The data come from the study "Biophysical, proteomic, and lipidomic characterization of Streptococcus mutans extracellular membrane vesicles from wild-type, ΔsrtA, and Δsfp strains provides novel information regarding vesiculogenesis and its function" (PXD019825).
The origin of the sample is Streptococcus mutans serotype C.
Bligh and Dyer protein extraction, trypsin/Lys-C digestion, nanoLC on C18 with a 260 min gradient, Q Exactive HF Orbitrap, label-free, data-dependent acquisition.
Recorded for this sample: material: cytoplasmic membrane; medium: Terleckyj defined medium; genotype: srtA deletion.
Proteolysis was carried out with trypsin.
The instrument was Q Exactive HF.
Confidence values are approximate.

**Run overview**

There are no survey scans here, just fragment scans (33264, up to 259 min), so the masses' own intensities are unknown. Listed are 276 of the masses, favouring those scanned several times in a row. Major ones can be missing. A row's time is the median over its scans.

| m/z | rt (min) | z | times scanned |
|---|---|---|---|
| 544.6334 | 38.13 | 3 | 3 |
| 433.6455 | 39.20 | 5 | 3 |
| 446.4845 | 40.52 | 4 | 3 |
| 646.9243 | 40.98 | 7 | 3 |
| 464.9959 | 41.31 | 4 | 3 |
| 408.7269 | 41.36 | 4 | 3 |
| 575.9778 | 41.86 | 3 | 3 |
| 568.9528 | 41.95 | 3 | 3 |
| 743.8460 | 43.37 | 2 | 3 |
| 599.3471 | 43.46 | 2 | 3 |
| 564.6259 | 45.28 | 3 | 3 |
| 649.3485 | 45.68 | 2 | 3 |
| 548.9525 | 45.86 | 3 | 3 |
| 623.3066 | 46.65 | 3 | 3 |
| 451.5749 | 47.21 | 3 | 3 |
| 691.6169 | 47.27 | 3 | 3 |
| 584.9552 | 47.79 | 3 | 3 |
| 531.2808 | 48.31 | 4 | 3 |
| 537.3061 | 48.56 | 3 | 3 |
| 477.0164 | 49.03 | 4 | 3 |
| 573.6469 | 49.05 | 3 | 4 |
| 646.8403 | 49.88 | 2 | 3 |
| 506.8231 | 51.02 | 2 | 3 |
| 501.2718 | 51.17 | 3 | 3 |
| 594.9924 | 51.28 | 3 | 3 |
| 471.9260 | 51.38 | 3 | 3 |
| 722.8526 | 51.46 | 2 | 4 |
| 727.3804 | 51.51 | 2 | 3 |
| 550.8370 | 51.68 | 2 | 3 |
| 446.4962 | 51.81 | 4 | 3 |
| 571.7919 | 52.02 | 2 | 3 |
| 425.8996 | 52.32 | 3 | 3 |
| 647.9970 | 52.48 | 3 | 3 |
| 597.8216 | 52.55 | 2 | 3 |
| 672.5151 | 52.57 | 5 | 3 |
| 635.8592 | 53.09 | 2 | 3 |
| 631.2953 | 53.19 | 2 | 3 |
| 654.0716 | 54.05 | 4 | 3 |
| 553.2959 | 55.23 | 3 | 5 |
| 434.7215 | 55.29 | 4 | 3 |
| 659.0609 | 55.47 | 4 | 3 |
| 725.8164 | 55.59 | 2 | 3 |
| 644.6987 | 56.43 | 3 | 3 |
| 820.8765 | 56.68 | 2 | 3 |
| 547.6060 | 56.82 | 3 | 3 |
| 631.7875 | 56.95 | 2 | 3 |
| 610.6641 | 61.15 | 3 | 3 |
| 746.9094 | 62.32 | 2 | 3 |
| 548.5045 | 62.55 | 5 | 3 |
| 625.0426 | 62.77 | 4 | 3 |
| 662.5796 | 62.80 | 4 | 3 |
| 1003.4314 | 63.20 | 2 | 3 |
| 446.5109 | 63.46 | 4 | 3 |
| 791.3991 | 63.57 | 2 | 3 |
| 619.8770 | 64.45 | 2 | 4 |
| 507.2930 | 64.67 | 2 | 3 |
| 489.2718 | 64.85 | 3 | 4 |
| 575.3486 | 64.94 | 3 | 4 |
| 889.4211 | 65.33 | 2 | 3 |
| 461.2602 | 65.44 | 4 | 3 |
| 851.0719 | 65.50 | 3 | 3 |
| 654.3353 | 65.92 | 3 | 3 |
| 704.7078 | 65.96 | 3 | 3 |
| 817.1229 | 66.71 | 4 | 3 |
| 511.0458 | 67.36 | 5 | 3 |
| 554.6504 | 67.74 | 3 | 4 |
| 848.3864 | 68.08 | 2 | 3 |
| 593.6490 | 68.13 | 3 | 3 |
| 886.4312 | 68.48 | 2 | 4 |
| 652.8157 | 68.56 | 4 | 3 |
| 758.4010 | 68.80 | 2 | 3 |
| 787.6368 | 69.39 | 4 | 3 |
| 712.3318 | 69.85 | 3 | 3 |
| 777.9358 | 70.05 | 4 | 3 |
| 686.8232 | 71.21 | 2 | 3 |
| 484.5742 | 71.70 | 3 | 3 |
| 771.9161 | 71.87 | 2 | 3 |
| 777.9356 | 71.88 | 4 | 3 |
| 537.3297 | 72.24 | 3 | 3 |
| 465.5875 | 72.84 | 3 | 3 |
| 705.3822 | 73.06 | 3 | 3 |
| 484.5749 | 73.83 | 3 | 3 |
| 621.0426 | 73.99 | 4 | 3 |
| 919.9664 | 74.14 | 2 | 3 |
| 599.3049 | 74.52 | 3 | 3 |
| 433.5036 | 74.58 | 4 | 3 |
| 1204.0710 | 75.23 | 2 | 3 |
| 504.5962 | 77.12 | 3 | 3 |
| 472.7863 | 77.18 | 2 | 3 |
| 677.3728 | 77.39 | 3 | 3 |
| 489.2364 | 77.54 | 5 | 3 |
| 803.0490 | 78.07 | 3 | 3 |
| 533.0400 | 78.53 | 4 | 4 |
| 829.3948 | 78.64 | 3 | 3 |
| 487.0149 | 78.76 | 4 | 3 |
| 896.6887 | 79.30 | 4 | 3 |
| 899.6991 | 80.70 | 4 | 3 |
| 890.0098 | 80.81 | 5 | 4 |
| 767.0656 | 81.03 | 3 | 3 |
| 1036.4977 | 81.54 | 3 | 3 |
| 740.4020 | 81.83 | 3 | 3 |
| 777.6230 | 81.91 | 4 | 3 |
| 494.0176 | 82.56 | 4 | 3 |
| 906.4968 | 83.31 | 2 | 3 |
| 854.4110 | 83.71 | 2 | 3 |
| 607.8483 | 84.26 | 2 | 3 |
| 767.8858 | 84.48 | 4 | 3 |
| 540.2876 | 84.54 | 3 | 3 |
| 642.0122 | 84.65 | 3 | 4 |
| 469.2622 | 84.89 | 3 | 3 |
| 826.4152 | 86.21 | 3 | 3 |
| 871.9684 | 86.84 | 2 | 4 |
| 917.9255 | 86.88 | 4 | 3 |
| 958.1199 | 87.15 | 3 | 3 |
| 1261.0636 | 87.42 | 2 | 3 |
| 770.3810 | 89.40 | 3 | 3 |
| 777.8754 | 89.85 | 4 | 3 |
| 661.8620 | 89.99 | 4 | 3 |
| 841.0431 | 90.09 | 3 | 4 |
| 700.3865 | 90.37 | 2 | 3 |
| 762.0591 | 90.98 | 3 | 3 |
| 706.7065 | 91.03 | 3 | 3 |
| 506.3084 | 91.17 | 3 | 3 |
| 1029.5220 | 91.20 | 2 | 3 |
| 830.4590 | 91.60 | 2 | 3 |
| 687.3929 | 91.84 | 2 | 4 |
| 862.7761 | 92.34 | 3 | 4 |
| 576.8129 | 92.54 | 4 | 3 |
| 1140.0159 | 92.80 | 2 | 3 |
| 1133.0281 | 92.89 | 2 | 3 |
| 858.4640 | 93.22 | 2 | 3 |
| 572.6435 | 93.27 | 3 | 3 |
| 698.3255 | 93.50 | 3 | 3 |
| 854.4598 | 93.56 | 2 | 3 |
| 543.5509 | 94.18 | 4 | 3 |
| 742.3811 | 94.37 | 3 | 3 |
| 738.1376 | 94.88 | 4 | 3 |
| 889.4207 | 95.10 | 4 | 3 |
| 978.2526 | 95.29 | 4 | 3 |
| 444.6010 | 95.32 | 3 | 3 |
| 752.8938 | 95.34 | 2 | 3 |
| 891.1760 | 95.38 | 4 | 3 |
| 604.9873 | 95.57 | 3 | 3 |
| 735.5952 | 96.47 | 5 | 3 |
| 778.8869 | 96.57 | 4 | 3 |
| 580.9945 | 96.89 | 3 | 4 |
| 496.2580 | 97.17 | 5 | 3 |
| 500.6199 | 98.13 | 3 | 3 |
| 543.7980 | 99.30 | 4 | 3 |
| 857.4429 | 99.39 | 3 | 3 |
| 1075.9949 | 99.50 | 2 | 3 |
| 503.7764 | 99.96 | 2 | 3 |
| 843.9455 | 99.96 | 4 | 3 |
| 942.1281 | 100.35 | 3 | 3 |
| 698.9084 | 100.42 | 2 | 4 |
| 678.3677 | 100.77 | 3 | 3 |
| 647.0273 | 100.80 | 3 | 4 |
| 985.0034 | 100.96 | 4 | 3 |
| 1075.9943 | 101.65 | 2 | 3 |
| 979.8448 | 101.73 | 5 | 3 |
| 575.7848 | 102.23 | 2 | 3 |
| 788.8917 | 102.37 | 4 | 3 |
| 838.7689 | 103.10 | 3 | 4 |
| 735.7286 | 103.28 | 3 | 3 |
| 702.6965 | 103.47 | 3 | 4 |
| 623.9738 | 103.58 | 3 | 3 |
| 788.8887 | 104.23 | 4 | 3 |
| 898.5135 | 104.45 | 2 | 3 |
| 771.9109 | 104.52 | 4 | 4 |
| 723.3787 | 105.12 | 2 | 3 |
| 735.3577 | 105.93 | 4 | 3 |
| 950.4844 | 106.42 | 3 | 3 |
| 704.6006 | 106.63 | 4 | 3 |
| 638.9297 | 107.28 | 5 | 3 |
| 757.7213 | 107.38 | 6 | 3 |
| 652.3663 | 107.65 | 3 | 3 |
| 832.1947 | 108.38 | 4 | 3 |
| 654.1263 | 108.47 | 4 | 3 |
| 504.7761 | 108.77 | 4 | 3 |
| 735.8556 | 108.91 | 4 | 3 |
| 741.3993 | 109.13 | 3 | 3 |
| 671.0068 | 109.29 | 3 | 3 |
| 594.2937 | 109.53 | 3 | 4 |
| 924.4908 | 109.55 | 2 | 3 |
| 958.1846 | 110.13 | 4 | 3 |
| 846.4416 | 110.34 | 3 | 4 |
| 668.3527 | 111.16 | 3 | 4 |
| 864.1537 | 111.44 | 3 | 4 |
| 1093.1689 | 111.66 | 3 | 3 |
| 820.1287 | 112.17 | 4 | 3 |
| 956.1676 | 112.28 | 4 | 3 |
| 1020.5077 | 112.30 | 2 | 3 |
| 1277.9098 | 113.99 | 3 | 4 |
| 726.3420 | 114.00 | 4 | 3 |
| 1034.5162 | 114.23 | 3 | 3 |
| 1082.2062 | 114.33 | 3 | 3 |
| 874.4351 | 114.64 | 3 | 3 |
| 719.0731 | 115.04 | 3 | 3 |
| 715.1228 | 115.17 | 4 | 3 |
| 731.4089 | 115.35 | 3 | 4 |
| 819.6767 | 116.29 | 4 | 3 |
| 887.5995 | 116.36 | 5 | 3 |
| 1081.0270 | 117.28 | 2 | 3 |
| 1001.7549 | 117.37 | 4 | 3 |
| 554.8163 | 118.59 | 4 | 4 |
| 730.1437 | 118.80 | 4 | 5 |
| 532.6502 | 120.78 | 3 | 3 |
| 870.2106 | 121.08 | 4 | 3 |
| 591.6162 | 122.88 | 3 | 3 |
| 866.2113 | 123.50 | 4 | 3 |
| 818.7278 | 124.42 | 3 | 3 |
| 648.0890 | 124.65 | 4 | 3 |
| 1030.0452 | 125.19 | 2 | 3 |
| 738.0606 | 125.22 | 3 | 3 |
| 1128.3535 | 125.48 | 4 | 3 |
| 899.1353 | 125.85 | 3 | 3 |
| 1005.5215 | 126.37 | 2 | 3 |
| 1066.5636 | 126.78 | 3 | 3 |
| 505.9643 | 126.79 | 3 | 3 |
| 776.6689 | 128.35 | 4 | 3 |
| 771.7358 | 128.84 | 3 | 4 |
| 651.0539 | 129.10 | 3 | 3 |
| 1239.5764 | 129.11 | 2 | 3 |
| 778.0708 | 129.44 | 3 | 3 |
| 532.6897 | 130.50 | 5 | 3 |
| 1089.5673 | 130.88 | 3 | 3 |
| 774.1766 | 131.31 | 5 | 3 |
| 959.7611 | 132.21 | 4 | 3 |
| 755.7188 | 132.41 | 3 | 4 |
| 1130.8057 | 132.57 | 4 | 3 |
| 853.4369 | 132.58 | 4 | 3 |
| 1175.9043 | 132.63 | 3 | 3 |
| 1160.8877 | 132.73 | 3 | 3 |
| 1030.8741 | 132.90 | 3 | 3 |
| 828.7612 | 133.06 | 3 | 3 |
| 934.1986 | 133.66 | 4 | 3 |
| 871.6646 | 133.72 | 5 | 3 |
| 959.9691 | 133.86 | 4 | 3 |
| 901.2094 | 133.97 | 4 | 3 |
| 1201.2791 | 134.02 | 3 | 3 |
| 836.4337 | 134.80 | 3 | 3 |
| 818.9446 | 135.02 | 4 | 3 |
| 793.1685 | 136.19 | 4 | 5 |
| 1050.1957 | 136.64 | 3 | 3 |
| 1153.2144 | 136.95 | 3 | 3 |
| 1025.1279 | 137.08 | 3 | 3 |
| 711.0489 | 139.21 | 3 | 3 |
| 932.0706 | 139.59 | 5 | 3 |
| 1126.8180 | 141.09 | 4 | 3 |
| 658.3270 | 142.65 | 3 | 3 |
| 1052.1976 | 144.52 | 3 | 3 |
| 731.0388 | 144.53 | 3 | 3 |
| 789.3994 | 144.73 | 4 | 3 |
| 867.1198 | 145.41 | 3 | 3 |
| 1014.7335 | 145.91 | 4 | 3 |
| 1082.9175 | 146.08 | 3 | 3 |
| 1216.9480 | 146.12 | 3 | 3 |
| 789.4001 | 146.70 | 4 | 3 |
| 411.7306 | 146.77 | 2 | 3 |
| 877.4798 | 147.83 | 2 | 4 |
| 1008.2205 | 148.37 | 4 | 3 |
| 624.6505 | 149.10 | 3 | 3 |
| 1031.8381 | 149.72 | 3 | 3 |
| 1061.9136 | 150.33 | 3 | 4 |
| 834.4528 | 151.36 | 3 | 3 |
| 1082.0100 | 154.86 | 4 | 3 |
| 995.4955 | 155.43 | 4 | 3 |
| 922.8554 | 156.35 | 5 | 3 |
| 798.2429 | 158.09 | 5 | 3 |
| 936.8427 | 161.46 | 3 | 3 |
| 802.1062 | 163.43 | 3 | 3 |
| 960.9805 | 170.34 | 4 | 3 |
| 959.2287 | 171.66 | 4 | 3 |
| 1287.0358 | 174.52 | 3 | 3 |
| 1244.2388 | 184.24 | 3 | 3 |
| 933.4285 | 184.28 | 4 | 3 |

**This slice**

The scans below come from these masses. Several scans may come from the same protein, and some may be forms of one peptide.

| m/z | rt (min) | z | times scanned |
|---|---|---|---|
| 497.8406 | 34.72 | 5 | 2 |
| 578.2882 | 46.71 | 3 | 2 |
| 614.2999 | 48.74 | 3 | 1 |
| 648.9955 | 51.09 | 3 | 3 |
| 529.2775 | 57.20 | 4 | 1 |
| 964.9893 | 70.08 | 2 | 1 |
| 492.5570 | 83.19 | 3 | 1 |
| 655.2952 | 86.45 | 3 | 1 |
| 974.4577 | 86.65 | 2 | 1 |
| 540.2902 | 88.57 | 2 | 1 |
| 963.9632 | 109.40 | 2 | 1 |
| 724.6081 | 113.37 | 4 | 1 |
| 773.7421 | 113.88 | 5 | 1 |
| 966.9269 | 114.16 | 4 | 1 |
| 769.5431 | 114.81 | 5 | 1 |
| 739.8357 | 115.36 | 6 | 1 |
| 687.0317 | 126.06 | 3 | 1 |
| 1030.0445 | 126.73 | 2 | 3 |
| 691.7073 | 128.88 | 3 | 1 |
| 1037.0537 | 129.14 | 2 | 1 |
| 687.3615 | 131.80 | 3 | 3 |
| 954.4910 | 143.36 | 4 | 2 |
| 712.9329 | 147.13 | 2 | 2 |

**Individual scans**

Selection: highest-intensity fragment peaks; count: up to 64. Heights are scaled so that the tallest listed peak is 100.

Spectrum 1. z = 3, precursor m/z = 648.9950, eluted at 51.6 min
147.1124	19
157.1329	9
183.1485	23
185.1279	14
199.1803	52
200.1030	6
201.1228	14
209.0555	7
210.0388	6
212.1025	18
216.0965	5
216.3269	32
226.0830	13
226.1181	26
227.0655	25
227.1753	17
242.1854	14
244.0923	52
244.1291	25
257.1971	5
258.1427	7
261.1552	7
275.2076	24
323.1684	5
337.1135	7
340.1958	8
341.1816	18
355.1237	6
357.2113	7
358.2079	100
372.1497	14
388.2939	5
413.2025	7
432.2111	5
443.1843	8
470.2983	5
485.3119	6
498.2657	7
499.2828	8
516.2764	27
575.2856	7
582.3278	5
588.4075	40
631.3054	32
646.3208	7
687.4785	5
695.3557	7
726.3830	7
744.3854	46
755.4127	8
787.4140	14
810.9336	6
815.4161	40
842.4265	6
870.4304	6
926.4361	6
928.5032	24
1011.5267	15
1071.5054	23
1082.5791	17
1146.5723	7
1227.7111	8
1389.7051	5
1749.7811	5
Peak identities: 147.11 y1; 261.16 y2; 358.21 y3; 516.28 y5; 631.31 y6; 744.39 y7; 815.42 y8; 928.50 y9; 1146.57 y11; 1389.71 y13; 695.36 y13++; 787.41 y15++; 244.09 b2; 372.15 b3; 443.18 b4; 870.43 b8; 244.13 y2-NH3; 340.20 y3-H2O; 341.18 y3-NH3; 498.27 y5-H2O; 726.38 y7-H2O; 1082.58 y11-CH4SO; 755.41 y15-CH4SO++; 842.43 y16-H2O++; 226.08 b2-H2O; 227.07 b2-NH3; 355.12 b3-NH3; 216.10 a2; 157.13 internal-AI-CO; 185.13 internal-AI; 200.10 internal-QA; 212.10 internal-PN; 357.21 internal-IDK
Peptide matches:
  DQQAIDKAM[Oxidation]IALDGTPNK: confident
From: Enolase (eno, Q8DTS9)

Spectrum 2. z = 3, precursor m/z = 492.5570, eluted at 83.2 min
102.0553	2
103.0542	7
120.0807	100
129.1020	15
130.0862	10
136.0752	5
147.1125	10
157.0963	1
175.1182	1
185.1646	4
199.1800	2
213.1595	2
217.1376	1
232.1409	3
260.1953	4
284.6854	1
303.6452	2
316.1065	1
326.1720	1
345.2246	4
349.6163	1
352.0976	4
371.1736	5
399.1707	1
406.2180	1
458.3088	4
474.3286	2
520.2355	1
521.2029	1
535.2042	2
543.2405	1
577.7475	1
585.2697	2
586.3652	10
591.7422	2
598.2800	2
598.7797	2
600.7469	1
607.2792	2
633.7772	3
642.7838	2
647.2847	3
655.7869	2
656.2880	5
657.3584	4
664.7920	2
Peak identities: 147.11 y1; 260.20 y2; 474.33 y4; 406.22 y7++; 607.28 y11++; 664.79 y12++; 129.10 y1-H2O; 130.09 y1-NH3; 598.28 y11-H2O++; 598.78 y11-NH3++; 655.79 y12-H2O++; 656.29 y12-NH3++; 102.06 Imm-E; 120.08 Imm-F
Peptide matches:
  FDGTEDAVETIIK and a calcium ion in place of two protons (+37.947 Da), position not fixed by the fragments: fairly confident
From: Enolase (eno, Q8DTS9)

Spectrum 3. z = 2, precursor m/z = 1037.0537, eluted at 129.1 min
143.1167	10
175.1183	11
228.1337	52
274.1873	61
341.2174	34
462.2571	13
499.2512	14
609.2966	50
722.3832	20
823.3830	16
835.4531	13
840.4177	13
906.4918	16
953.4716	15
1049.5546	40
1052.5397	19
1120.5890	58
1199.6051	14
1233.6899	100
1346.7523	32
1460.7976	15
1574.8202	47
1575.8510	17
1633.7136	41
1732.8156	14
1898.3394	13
Peak identities: 175.12 y1; 274.19 y2; 609.30 y5; 722.38 y6; 835.45 y7; 906.49 y8; 1049.55 y9; 1120.59 y10; 1233.69 y11; 1346.75 y12; 1460.80 y13; 499.25 b5; 840.42 b8; 823.38 b8-NH3; 143.12 a2; 228.13 internal-NI; 341.22 internal-NII
Peptide matches:
  AVDNVNNIIAE[Methyl]ALIGYDVR: fairly confident
From: Enolase (eno, Q8DTS9)

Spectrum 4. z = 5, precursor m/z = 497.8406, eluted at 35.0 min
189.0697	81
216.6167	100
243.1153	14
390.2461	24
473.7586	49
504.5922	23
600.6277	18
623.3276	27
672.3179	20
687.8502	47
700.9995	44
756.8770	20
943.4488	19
Peak identities: 390.25 y3; 473.76 y8++; 623.33 y11++; 687.85 y12++; 504.59 y13+++; 943.45 y17++; 701.00 y20+++; 189.07 b2
Peptide matches:
  GMVPSGASTGEHEAVELRDGDKSR: fairly confident
From: Enolase (eno, Q8DTS9)

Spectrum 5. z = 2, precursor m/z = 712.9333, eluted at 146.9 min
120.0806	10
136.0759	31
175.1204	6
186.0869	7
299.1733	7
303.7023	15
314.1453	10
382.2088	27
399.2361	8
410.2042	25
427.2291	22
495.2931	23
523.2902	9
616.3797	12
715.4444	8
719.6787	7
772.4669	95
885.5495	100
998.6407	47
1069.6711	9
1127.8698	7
Peak identities: 175.12 y1; 616.38 y6; 715.44 y7; 772.47 y8; 885.55 y9; 998.64 y10; 1069.67 y11; 427.23 b5; 399.24 y4-NH3; 410.20 b5-NH3; 523.29 b6-NH3; 186.09 internal-AN; 299.17 internal-NAI; 314.15 internal-GANA
Peptide matches:
  LGANAILGVSIAVAR: confident
From: Enolase (eno, Q8DTS9)

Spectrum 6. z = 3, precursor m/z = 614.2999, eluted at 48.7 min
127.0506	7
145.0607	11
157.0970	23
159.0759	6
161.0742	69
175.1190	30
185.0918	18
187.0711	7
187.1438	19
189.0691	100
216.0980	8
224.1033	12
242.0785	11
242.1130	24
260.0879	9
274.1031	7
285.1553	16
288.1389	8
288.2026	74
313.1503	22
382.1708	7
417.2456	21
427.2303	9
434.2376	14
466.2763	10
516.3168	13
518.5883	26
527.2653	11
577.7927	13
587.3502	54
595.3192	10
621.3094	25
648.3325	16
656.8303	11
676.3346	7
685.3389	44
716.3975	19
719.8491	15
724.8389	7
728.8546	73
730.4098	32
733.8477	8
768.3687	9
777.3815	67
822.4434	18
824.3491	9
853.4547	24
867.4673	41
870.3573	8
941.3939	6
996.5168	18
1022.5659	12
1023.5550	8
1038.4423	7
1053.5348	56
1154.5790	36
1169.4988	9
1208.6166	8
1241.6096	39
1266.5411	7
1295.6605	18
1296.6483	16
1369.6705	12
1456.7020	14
Peak identities: 175.12 y1; 288.20 y2; 417.25 y3; 516.32 y4; 587.35 y5; 730.41 y6; 867.47 y7; 434.24 y7++; 996.52 y8; 1053.53 y9; 527.27 y9++; 1154.58 y10; 577.79 y10++; 1241.61 y11; 621.31 y11++; 656.83 y12++; 1369.67 y13; 685.34 y13++; 1456.70 y14; 728.85 y14++; 777.38 y15++; 518.59 y15+++; 189.07 b2; 288.14 b3; 676.33 y13-H2O++; 719.85 y14-H2O++; 768.37 y15-H2O++; 161.07 a2; 127.05 internal-SG-H2O; 145.06 internal-SG; 157.10 internal-PS-CO; 159.08 internal-AS; 185.09 internal-PS; 187.07 internal-GE; 216.10 internal-SGA; 224.10 internal-PSG-H2O; 242.11 internal-PSG; 313.15 internal-PSGA
Peptide matches:
  GMVPSGASTGEHE[Methyl]AVELR: leaning
  GMVPSGASTGE[Methyl]HEAVELR: doubtful
The site of the modification is ambiguous.
From: Enolase (eno, Q8DTS9)

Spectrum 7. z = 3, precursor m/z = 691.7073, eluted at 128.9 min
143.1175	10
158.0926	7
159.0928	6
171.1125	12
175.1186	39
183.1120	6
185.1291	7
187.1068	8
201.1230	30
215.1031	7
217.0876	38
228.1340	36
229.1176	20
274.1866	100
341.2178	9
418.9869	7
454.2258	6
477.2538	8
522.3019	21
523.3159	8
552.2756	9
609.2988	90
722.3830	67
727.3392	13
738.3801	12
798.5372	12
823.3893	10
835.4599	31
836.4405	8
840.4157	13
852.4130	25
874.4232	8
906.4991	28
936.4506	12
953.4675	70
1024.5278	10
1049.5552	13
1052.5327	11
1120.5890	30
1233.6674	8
The same neutral mass as scan 3, in a different charge state and at about the same time. Recurring here: scan 3's y2, y5, y6, y7, y8, y9, y10 and y11.
Peak identities: 175.12 y1; 274.19 y2; 552.28 y4; 609.30 y5; 722.38 y6; 835.46 y7; 906.50 y8; 1049.56 y9; 1120.59 y10; 1233.67 y11; 171.11 b2; 727.34 b7; 840.42 b8; 1024.53 b10; 158.09 y1-NH3; 823.39 b8-NH3; 143.12 a2; 185.13 internal-IA; 187.11 internal-VD-CO; 215.10 internal-VD; 228.13 internal-NI; 341.22 internal-NII
Peptide matches:
  AVDNVNNIIAE[Methyl]ALIGYDVR: fairly confident
From: Enolase (eno, Q8DTS9)

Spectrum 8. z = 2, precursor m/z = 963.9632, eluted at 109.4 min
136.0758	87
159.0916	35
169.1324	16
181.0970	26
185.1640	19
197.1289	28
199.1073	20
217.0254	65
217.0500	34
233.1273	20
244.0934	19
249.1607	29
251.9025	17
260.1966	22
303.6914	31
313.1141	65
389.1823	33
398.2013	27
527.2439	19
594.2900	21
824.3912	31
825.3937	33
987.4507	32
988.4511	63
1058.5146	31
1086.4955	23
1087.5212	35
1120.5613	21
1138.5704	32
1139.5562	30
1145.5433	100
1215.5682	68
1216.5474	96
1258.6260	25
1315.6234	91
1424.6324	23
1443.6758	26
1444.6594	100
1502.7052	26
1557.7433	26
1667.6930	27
Peak identities: no assignments
Peptide matches: unidentified

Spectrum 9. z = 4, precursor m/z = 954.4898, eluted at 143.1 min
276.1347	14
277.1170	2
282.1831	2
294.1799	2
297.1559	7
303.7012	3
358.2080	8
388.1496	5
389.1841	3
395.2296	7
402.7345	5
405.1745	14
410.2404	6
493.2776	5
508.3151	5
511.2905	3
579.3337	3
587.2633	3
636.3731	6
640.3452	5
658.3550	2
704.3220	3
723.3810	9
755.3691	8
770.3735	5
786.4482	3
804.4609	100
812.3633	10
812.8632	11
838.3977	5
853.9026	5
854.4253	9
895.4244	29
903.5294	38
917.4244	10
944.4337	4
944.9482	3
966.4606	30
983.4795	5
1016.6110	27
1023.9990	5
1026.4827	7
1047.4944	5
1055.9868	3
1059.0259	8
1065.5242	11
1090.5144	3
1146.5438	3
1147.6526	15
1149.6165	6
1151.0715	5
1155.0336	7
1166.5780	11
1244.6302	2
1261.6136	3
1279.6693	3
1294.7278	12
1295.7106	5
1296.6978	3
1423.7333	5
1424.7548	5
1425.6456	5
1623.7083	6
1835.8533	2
Peak identities: 294.18 y2; 395.23 y3; 1423.73 y13; 508.32 b5; 1835.85 b18; 1059.03 b21++
Peptide matches:
  VLPTPMMNIINGGSHSDAPIAFQEFM[Oxidation]IVPAGAPTFK: tentative
From: Enolase (eno, Q8DTS9), if the peptide is right

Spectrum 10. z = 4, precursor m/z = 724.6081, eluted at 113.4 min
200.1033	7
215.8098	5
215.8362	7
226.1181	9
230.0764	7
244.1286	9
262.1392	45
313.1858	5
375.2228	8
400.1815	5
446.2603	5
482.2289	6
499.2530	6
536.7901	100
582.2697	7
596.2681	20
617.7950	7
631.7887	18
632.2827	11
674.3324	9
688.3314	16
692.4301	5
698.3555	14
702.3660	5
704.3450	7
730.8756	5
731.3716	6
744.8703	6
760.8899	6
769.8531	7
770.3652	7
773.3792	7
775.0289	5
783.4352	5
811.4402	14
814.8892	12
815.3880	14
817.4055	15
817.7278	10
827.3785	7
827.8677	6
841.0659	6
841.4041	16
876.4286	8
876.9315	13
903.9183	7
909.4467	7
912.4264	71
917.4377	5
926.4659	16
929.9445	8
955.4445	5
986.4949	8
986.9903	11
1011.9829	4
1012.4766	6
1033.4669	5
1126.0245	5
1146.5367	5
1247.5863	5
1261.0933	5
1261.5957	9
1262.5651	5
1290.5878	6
Peak identities: 262.14 y2; 375.22 y3; 446.26 y4; 817.41 y7; 536.79 y9++; 704.35 y12++; 760.89 y13++; 400.18 b4; 499.25 b5; 1262.57 b12; 1261.09 b23++; 244.13 y2-H2O; 596.27 b6-NH3; 313.19 internal-QAI; 1261.60 b23++ M+1
Peptide matches:
  AVDNVNNIIAEALIGYDVRDQQAIDK + a calcium ion in place of two protons (+37.947 Da) (site open): tentative
From: Enolase (eno, Q8DTS9), if the peptide is right

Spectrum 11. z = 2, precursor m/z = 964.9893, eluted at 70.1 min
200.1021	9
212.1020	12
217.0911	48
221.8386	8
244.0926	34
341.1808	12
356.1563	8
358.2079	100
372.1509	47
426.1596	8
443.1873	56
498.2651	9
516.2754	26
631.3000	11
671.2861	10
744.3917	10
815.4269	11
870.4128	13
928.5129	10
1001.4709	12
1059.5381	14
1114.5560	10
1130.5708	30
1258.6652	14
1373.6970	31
Against scan 1, this peptide measures about 16.00 Da lighter. Shared peaks include scan 1's b3, b4, y3, y5, y6, y7, y8 and y9. Moved by the same mass: that scan's y11 to 1130.57, y13 to 1373.70.
Peak identities: 358.21 y3; 516.28 y5; 631.30 y6; 744.39 y7; 815.43 y8; 928.51 y9; 1059.54 y10; 1130.57 y11; 1258.67 y12; 1373.70 y13; 244.09 b2; 372.15 b3; 443.19 b4; 671.29 b6; 1001.47 b9; 1114.56 b10; 341.18 y3-NH3; 498.27 y5-H2O; 426.16 b4-NH3; 200.10 internal-QA; 212.10 internal-PN
Peptide matches:
  DQQAIDKAMIALDGTPNK: confident
From: Enolase (eno, Q8DTS9)

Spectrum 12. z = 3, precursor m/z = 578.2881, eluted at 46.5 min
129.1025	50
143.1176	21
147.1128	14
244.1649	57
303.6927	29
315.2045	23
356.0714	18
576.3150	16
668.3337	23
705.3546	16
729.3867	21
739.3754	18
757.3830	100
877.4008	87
Peak identities: 147.11 y1; 244.16 y2; 315.20 y3; 576.32 y6; 705.35 y7; 877.40 y9; 757.38 b7; 129.10 y1-H2O; 668.33 b6-H2O; 739.38 b7-H2O; 729.39 a7
Peptide matches:
  ERGLETAVGDEGGFAPK: fairly confident
From: Enolase (eno, Q8DTS9)

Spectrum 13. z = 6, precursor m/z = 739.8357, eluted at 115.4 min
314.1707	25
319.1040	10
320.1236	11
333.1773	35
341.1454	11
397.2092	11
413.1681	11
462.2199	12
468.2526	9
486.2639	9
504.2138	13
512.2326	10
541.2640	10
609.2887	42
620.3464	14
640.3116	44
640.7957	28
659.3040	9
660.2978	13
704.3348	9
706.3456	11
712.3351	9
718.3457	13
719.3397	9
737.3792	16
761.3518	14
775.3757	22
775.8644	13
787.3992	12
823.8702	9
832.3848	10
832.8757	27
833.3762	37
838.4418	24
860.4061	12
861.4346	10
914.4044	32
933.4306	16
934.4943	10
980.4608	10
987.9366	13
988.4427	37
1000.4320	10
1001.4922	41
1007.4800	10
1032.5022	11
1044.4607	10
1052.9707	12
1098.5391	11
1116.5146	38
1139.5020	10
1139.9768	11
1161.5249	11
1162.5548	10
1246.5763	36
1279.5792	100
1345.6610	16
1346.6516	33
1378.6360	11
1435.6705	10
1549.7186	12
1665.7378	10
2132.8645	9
Peak identities: 333.18 y3; 462.22 y4; 609.29 y5; 737.38 y6; 838.44 y7; 1001.49 y8; 1116.51 y9; 1279.58 y10; 1378.64 y11; 1435.67 y12; 718.35 y12++; 1549.72 y13; 775.38 y13++; 832.88 y14++; 914.40 y15++; 987.94 y16++; 1139.50 y19++; 314.17 b3; 486.26 b5; 706.35 b7; 1246.58 b12; 1345.66 b13; 823.87 y14-H2O++; 397.21 b4-H2O; 468.25 b5-H2O; 319.10 internal-C[Carbamidomethyl]AS; 320.12 internal-GFD; 413.17 internal-PGEE; 512.23 internal-PGEEV; 659.30 internal-PGEEVF; 833.38 y14++ M+1; 988.44 y16++ M+1
Peptide matches:
  AIETAGYKPGEEVFLGFDC[Carbamidomethyl]ASSEFYDNGVYDYTKFEGEK at M+1: confident
From: Enolase (eno, Q8DTS9)

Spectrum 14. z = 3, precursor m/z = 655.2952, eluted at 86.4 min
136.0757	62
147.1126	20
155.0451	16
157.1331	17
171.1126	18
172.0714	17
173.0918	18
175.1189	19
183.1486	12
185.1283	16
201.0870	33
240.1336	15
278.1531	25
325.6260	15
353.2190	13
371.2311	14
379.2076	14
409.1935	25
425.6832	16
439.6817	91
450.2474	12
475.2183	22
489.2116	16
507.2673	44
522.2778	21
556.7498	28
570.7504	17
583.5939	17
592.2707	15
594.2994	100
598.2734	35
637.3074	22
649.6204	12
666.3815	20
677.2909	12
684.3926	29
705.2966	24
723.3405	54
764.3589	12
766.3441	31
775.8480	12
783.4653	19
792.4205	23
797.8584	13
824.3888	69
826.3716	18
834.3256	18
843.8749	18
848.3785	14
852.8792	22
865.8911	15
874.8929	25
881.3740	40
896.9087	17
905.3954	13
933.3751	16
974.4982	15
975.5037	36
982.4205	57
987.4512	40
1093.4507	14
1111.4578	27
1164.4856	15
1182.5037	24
Peak identities: 175.12 y1; 379.21 y3; 450.25 y4; 507.27 y5; 594.30 y6; 723.34 y7; 824.39 y8; 987.45 y9; 797.86 y14++; 848.38 y15++; 896.91 y16++; 598.27 y16+++; 172.07 b2; 155.05 b2-NH3; 649.62 prec-NH3+++; 136.08 Imm-Y
Peptide matches:
  GNPTLEVEVYTESGAFGR with a calcium ion in place of two protons (+37.947 Da) (unlocalised): fairly confident
From: Enolase (eno, Q8DTS9)

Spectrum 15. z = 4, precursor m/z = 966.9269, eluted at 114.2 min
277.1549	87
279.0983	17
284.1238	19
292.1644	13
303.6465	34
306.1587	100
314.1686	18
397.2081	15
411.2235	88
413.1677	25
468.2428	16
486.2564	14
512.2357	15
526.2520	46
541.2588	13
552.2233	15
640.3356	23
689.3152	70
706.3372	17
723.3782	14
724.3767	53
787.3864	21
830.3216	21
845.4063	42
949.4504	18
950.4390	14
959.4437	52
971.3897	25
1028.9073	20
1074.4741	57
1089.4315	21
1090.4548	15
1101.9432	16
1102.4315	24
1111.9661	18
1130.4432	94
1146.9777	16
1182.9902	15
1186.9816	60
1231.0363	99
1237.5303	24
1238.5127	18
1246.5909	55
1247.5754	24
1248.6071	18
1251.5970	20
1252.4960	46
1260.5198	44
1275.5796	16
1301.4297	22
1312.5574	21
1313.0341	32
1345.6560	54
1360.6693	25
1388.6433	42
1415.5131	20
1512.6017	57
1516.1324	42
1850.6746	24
Peak identities: 411.22 y3; 526.25 y4; 689.32 y5; 845.41 y7; 959.44 y8; 1074.47 y9; 1237.53 y10; 1101.94 y18++; 1130.44 y19++; 1186.98 y20++; 1260.52 y21++; 1516.13 y26++; 314.17 b3; 486.26 b5; 706.34 b7; 1246.59 b12; 1345.66 b13; 397.21 b4-H2O; 468.24 b5-H2O; 279.10 internal-YD; 284.12 internal-PGE; 292.16 internal-YK; 413.17 internal-PGEE; 512.24 internal-PGEEV
Peptide matches:
  AIETAGYKPGEEVFLGFDC[Carbamidomethyl]ASSEFYDNGVYDYTK + a sodium ion in place of a proton (+21.982 Da) (site open): tentative
From: Enolase (eno, Q8DTS9), if the peptide is right

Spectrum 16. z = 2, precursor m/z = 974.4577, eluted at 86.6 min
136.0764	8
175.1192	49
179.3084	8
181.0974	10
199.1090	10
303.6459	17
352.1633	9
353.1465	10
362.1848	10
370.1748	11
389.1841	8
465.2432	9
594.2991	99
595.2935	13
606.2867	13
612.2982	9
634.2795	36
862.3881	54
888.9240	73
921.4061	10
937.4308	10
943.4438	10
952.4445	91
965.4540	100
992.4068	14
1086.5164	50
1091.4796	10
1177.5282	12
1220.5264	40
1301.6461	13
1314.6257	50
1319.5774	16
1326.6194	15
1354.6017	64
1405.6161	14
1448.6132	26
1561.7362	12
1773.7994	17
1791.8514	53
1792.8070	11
Peak identities: 175.12 y1; 594.30 y6; 1086.52 y10; 1314.63 y12; 888.92 y16++; 370.17 b4; 634.28 b6; 862.39 b8; 1354.60 b12; 1773.80 b17; 362.18 y3-NH3; 1448.61 y13-NH3; 1561.74 y14-NH3; 937.43 y17-NH3++; 352.16 b4-H2O; 353.15 b4-NH3; 465.24 b5-H2O; 943.44 b9-H2O; 606.29 a6; 1326.62 a12; 965.45 prec-H2O++; 181.10 internal-PT-H2O; 199.11 internal-PT; 136.08 Imm-Y
Peptide matches:
  GNPTLEVEVYTESGAFGR plus a sodium ion in place of a proton (+21.982 Da), site not determined: tentative
From: Enolase (eno, Q8DTS9), if the peptide is right

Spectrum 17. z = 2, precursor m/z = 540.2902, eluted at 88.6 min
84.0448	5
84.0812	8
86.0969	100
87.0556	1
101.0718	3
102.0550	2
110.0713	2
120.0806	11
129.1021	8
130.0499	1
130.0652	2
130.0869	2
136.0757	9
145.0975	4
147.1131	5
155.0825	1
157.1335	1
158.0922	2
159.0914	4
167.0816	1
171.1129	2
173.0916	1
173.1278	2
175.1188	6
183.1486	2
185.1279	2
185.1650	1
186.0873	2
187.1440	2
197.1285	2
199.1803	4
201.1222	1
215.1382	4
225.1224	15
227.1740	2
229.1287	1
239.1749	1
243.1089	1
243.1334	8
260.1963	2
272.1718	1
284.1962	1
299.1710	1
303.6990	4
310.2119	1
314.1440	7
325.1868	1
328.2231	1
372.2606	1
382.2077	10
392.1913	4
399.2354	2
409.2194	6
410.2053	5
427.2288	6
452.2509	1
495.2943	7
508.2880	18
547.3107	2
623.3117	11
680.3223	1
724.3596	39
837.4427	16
Peak identities: 175.12 y1; 409.22 y3; 508.29 y4; 623.31 y5; 724.36 y6; 837.44 y7; 130.05 b1; 243.13 b2; 158.09 y1-NH3; 229.13 y2-NH3; 392.19 y3-NH3; 225.12 b2-H2O; 102.06 a1; 215.14 a2; 328.22 a3; 199.18 internal-II-CO; 227.17 internal-II; 86.10 Imm-L/I; 136.08 Imm-Y
Peptide matches:
  [Acetyl]-SIITDVYAR: confident
From: Enolase (eno, Q8DTS9)

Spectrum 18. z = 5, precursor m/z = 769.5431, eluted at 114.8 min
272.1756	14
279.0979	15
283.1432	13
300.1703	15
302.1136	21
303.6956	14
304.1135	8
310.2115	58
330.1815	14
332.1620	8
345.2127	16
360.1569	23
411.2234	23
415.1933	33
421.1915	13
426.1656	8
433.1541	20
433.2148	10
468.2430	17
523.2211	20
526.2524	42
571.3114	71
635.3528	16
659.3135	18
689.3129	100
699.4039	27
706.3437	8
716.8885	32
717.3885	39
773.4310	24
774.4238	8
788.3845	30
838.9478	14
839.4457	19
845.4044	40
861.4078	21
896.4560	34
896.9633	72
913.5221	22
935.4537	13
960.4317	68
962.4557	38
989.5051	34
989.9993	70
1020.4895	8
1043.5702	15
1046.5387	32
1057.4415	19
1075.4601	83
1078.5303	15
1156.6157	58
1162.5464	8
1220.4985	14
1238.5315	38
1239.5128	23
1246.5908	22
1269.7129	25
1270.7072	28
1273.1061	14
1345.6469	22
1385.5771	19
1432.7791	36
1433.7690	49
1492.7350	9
Peak identities: 411.22 y3; 526.25 y4; 689.31 y5; 788.38 y6; 845.40 y7; 960.43 y8; 1075.46 y9; 1238.53 y10; 1385.58 y11; 706.34 b7; 1246.59 b12; 1345.65 b13; 1492.74 b14; 1057.44 y9-H2O; 1220.50 y10-H2O; 468.24 b5-H2O; 896.46 b17-H2O++; 304.11 internal-SSE; 426.17 internal-FYD; 896.96 b17-H2O++ M+1
Peptide matches:
  AIETAGYKPGEEVFLGFDC[Carbamidomethyl]ASSEFYDN[Deamidated]GVYDYTK: fairly confident
From: Enolase (eno, Q8DTS9)

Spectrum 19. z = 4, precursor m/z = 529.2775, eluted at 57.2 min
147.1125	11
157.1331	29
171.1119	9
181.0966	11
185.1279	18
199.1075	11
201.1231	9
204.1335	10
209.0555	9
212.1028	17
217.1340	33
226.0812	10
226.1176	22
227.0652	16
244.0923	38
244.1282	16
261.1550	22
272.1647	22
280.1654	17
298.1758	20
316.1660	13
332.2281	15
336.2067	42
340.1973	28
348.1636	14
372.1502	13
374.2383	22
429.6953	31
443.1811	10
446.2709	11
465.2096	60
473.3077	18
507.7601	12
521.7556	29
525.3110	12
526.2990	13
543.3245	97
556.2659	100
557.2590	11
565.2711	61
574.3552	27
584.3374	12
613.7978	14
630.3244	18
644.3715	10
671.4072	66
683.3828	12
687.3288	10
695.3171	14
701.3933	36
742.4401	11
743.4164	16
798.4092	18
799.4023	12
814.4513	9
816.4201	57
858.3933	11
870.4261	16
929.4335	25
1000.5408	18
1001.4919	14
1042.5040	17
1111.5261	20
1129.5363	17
Compared with scan 11, this peptide measures about 185.12 Da heavier. Shared peaks include that scan's b2 and b3. Moved by the same mass: scan 11's y3 to 543.32 (y5 here), y5 to 701.39 (y7 here), y6 to 816.42 (y8 here), y8 to 1000.54 (y10 here).
Peak identities: 147.11 y1; 204.13 y2; 332.23 y3; 446.27 y4; 543.32 y5; 272.16 y5++; 644.37 y6; 701.39 y7; 816.42 y8; 1000.54 y10; 244.09 b2; 372.15 b3; 556.27 b5; 870.43 b8; 526.30 y5-NH3; 683.38 y7-H2O; 798.41 y8-H2O; 226.08 b2-H2O; 227.07 b2-NH3; 316.17 internal-AMI; 340.20 internal-PNK
Peptide matches:
  DQQAIDKAMIALDGTPNKGK: confident
From: Enolase (eno, Q8DTS9)

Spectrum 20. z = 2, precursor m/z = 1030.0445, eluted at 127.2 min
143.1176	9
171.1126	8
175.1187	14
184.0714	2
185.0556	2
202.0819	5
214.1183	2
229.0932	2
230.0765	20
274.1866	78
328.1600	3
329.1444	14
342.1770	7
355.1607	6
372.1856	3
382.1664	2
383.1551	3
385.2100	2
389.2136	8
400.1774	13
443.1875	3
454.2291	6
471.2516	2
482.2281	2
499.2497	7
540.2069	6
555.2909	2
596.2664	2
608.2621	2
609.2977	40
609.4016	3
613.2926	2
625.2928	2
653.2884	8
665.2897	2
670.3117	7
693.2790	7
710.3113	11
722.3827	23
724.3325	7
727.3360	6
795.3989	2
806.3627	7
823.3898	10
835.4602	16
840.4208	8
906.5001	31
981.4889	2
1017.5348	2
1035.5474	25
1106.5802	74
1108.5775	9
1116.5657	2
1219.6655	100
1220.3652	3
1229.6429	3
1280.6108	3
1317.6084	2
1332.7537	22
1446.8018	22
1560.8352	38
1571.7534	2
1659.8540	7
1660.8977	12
Relative to scan 3, this peptide measures about 14.02 Da lighter. The peaks in common include that scan's b5, b8, y1, y2, y5, y6, y7 and y8. Moved by the same mass: scan 3's y9 to 1035.55, y10 to 1106.58, y11 to 1219.67, y12 to 1332.75, y13 to 1446.80.
Peak identities: 175.12 y1; 274.19 y2; 389.21 y3; 609.30 y5; 722.38 y6; 835.46 y7; 906.50 y8; 1035.55 y9; 1106.58 y10; 1219.67 y11; 1332.75 y12; 1446.80 y13; 1560.84 y14; 171.11 b2; 400.18 b4; 499.25 b5; 613.29 b6; 727.34 b7; 840.42 b8; 372.19 y3-NH3; 1017.53 y9-H2O; 383.16 b4-NH3; 482.23 b5-NH3; 596.27 b6-NH3; 710.31 b7-NH3; 823.39 b8-NH3; 143.12 a2; 471.25 a5; 202.08 internal-DN-CO; 214.12 internal-NV; 229.09 internal-NN; 230.08 internal-DN; 328.16 internal-NVN; 329.14 internal-VDN; 342.18 internal-NNI; 385.21 internal-IAEA; 443.19 internal-DNVN
Peptide matches:
  AVDNVNNIIAEALIGYDVR: confident
From: Enolase (eno, Q8DTS9)

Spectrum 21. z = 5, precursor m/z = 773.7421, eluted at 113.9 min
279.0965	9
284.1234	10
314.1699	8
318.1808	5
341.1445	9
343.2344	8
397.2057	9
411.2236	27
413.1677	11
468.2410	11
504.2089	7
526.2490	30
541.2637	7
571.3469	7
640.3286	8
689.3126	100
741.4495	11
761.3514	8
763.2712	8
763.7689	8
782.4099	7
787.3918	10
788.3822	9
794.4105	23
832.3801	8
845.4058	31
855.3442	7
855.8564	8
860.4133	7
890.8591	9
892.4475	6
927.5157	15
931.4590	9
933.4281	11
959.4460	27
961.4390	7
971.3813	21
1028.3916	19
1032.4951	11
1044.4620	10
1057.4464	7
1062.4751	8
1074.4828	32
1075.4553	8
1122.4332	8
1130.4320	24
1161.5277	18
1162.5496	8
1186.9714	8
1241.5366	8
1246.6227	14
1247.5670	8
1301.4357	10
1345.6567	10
Peak identities: 411.22 y3; 526.25 y4; 689.31 y5; 788.38 y6; 845.41 y7; 959.45 y8; 1074.48 y9; 855.34 y14++; 890.86 y15++; 1028.39 y17++; 1130.43 y19++; 1186.97 y20++; 314.17 b3; 1345.66 b13; 1057.45 y9-NH3; 397.21 b4-H2O; 468.24 b5-H2O; 794.41 b15-H2O++; 279.10 internal-YD; 284.12 internal-PGE; 318.18 internal-FLG; 413.17 internal-PGEE
Peptide matches:
  AIETAGYKPGEEVFLGFDC[Carbamidomethyl]ASSEFYDNGVYDYTK, carrying a sodium ion in place of a proton (+21.982 Da) at an undetermined site: tentative
From: Enolase (eno, Q8DTS9), if the peptide is right

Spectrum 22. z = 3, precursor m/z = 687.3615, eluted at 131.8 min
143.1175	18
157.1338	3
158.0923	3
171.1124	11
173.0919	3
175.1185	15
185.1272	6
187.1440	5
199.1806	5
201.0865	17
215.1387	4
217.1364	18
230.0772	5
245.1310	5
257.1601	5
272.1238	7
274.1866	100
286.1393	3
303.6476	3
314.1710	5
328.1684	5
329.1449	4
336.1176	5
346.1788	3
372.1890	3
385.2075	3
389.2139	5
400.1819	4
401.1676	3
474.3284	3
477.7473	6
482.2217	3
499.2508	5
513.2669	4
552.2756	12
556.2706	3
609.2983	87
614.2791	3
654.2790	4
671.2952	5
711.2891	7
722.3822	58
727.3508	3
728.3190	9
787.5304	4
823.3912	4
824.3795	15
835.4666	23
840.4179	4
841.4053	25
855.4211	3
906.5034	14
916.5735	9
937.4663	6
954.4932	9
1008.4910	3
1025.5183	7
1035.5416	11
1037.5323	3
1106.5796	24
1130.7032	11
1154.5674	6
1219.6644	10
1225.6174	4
Compared with scan 20, this peptide measures about 0.99 Da heavier. Recurring here: that scan's y3, y5, y6, y7, y8, y9, y10 and y11. Shifted by that mass: that scan's b6 to 614.28, b7 to 728.32, b8 to 841.41.
Peak identities: 175.12 y1; 274.19 y2; 389.21 y3; 552.28 y4; 609.30 y5; 722.38 y6; 835.47 y7; 906.50 y8; 1035.54 y9; 1106.58 y10; 1219.66 y11; 171.11 b2; 286.14 b3; 400.18 b4; 499.25 b5; 614.28 b6; 728.32 b7; 841.41 b8; 954.49 b9; 1025.52 b10; 1154.57 b11; 158.09 y1-NH3; 257.16 y2-NH3; 372.19 y3-NH3; 482.22 b5-NH3; 711.29 b7-NH3; 823.39 b8-H2O; 824.38 b8-NH3; 937.47 b9-NH3; 1008.49 b10-NH3; 143.12 a2; 157.13 internal-IA-CO; 173.09 internal-AE-CO; 185.13 internal-IA; 201.09 internal-AE; 230.08 internal-DN; 272.12 internal-AEA; 314.17 internal-IAE; 329.14 internal-VDN; 336.12 internal-GYD; 385.21 internal-IAEA
Peptide matches:
  AVDNVN[Deamidated]NIIAEALIGYDVR: fairly confident
  AVDN[Deamidated]VNNIIAEALIGYDVR: doubtful
  AVDNVNN[Deamidated]IIAEALIGYDVR: doubtful
The site of the modification is ambiguous.
From: Enolase (eno, Q8DTS9)

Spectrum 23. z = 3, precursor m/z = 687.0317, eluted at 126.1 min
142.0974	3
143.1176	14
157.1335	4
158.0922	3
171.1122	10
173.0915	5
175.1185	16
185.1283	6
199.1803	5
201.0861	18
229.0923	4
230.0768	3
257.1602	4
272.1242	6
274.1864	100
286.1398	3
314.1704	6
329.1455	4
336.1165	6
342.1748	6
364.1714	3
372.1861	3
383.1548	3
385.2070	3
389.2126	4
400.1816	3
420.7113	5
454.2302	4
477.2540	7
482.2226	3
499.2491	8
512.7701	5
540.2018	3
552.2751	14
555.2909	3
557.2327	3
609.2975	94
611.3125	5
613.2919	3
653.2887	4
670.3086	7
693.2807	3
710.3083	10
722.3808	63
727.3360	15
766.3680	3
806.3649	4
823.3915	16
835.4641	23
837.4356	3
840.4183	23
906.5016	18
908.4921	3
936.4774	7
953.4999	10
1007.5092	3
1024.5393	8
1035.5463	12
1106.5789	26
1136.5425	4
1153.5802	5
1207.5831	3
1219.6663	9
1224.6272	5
The same neutral mass as scan 20, in a different charge state. The peaks in common include that scan's y3, y5, y6, y7, y8, y9, y10 and y11.
Peak identities: 175.12 y1; 274.19 y2; 389.21 y3; 552.28 y4; 609.30 y5; 722.38 y6; 835.46 y7; 906.50 y8; 1035.55 y9; 1106.58 y10; 1219.67 y11; 171.11 b2; 286.14 b3; 400.18 b4; 499.25 b5; 613.29 b6; 727.34 b7; 840.42 b8; 953.50 b9; 1024.54 b10; 1153.58 b11; 1224.63 b12; 158.09 y1-NH3; 257.16 y2-NH3; 372.19 y3-NH3; 383.15 b4-NH3; 482.22 b5-NH3; 710.31 b7-NH3; 823.39 b8-NH3; 936.48 b9-NH3; 1007.51 b10-NH3; 1207.58 b12-NH3; 143.12 a2; 157.13 internal-IA-CO; 173.09 internal-AE-CO; 185.13 internal-IA; 201.09 internal-AE; 229.09 internal-NN; 230.08 internal-DN; 272.12 internal-AEA; 314.17 internal-IAE; 329.15 internal-VDN; 336.12 internal-GYD; 342.17 internal-NNI; 385.21 internal-IAEA
Peptide matches:
  AVDNVNNIIAEALIGYDVR: confident
From: Enolase (eno, Q8DTS9)

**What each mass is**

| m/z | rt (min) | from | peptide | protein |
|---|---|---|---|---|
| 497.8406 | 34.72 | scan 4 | GMVPSGASTGEHEAVELRDGDKSR | eno |
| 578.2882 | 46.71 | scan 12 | ERGLETAVGDEGGFAPK | eno |
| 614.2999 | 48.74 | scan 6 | GMVPSGASTGEHE[Methyl]AVELR (site uncertain) | eno |
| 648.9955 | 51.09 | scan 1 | DQQAIDKAM[Oxidation]IALDGTPNK | eno |
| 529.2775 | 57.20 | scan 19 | DQQAIDKAMIALDGTPNKGK | eno |
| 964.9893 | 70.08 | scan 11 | DQQAIDKAMIALDGTPNK | eno |
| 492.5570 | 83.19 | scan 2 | FDGTEDAVETIIK + a calcium ion in place of two protons (+37.947 Da) (site open) | eno |
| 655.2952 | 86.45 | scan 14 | GNPTLEVEVYTESGAFGR, carrying a calcium ion in place of two protons (+37.947 Da) at an undetermined site | eno |
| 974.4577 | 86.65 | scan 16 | GNPTLEVEVYTESGAFGR with a sodium ion in place of a proton (+21.982 Da); the site is not settled (only a guess) | eno, if the peptide is right |
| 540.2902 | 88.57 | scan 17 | [Acetyl]-SIITDVYAR | eno |
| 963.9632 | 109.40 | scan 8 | unlabelled | - |
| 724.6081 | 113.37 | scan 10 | AVDNVNNIIAEALIGYDVRDQQAIDK, carrying a calcium ion in place of two protons (+37.947 Da) at an undetermined site (only a guess) | eno, if the peptide is right |
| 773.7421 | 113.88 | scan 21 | AIETAGYKPGEEVFLGFDC[Carbamidomethyl]ASSEFYDNGVYDYTK, carrying a sodium ion in place of a proton (+21.982 Da) at an undetermined site (only a guess) | eno, if the peptide is right |
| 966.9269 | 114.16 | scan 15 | AIETAGYKPGEEVFLGFDC[Carbamidomethyl]ASSEFYDNGVYDYTK, carrying a sodium ion in place of a proton (+21.982 Da) at an undetermined site (only a guess) | eno, if the peptide is right |
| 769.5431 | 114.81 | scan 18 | AIETAGYKPGEEVFLGFDC[Carbamidomethyl]ASSEFYDN[Deamidated]GVYDYTK | eno |
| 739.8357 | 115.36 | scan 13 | AIETAGYKPGEEVFLGFDC[Carbamidomethyl]ASSEFYDNGVYDYTKFEGEK at M+1 | eno |
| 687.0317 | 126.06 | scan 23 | AVDNVNNIIAEALIGYDVR | eno |
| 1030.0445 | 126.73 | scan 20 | AVDNVNNIIAEALIGYDVR | eno |
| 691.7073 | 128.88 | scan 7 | AVDNVNNIIAE[Methyl]ALIGYDVR | eno |
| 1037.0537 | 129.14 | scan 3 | AVDNVNNIIAE[Methyl]ALIGYDVR | eno |
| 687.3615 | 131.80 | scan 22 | AVDNVN[Deamidated]NIIAEALIGYDVR (site uncertain) | eno |
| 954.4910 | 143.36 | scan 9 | VLPTPMMNIINGGSHSDAPIAFQEFM[Oxidation]IVPAGAPTFK (uncertain) | eno, if the peptide is right |
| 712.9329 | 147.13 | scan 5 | LGANAILGVSIAVAR | eno |

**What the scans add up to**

- Scans 1, 2, 3, 4, 5, 6, 7, 11, 12, 13, 14, 17, 18, 19, 20, 22 and 23: 12 peptides of Enolase (eno, Q8DTS9). These scans cover residues 2-10, 17-58, 67-120 and 195-263 of its 432 residues. Scans 9, 10, 15, 16 and 21 may belong here too.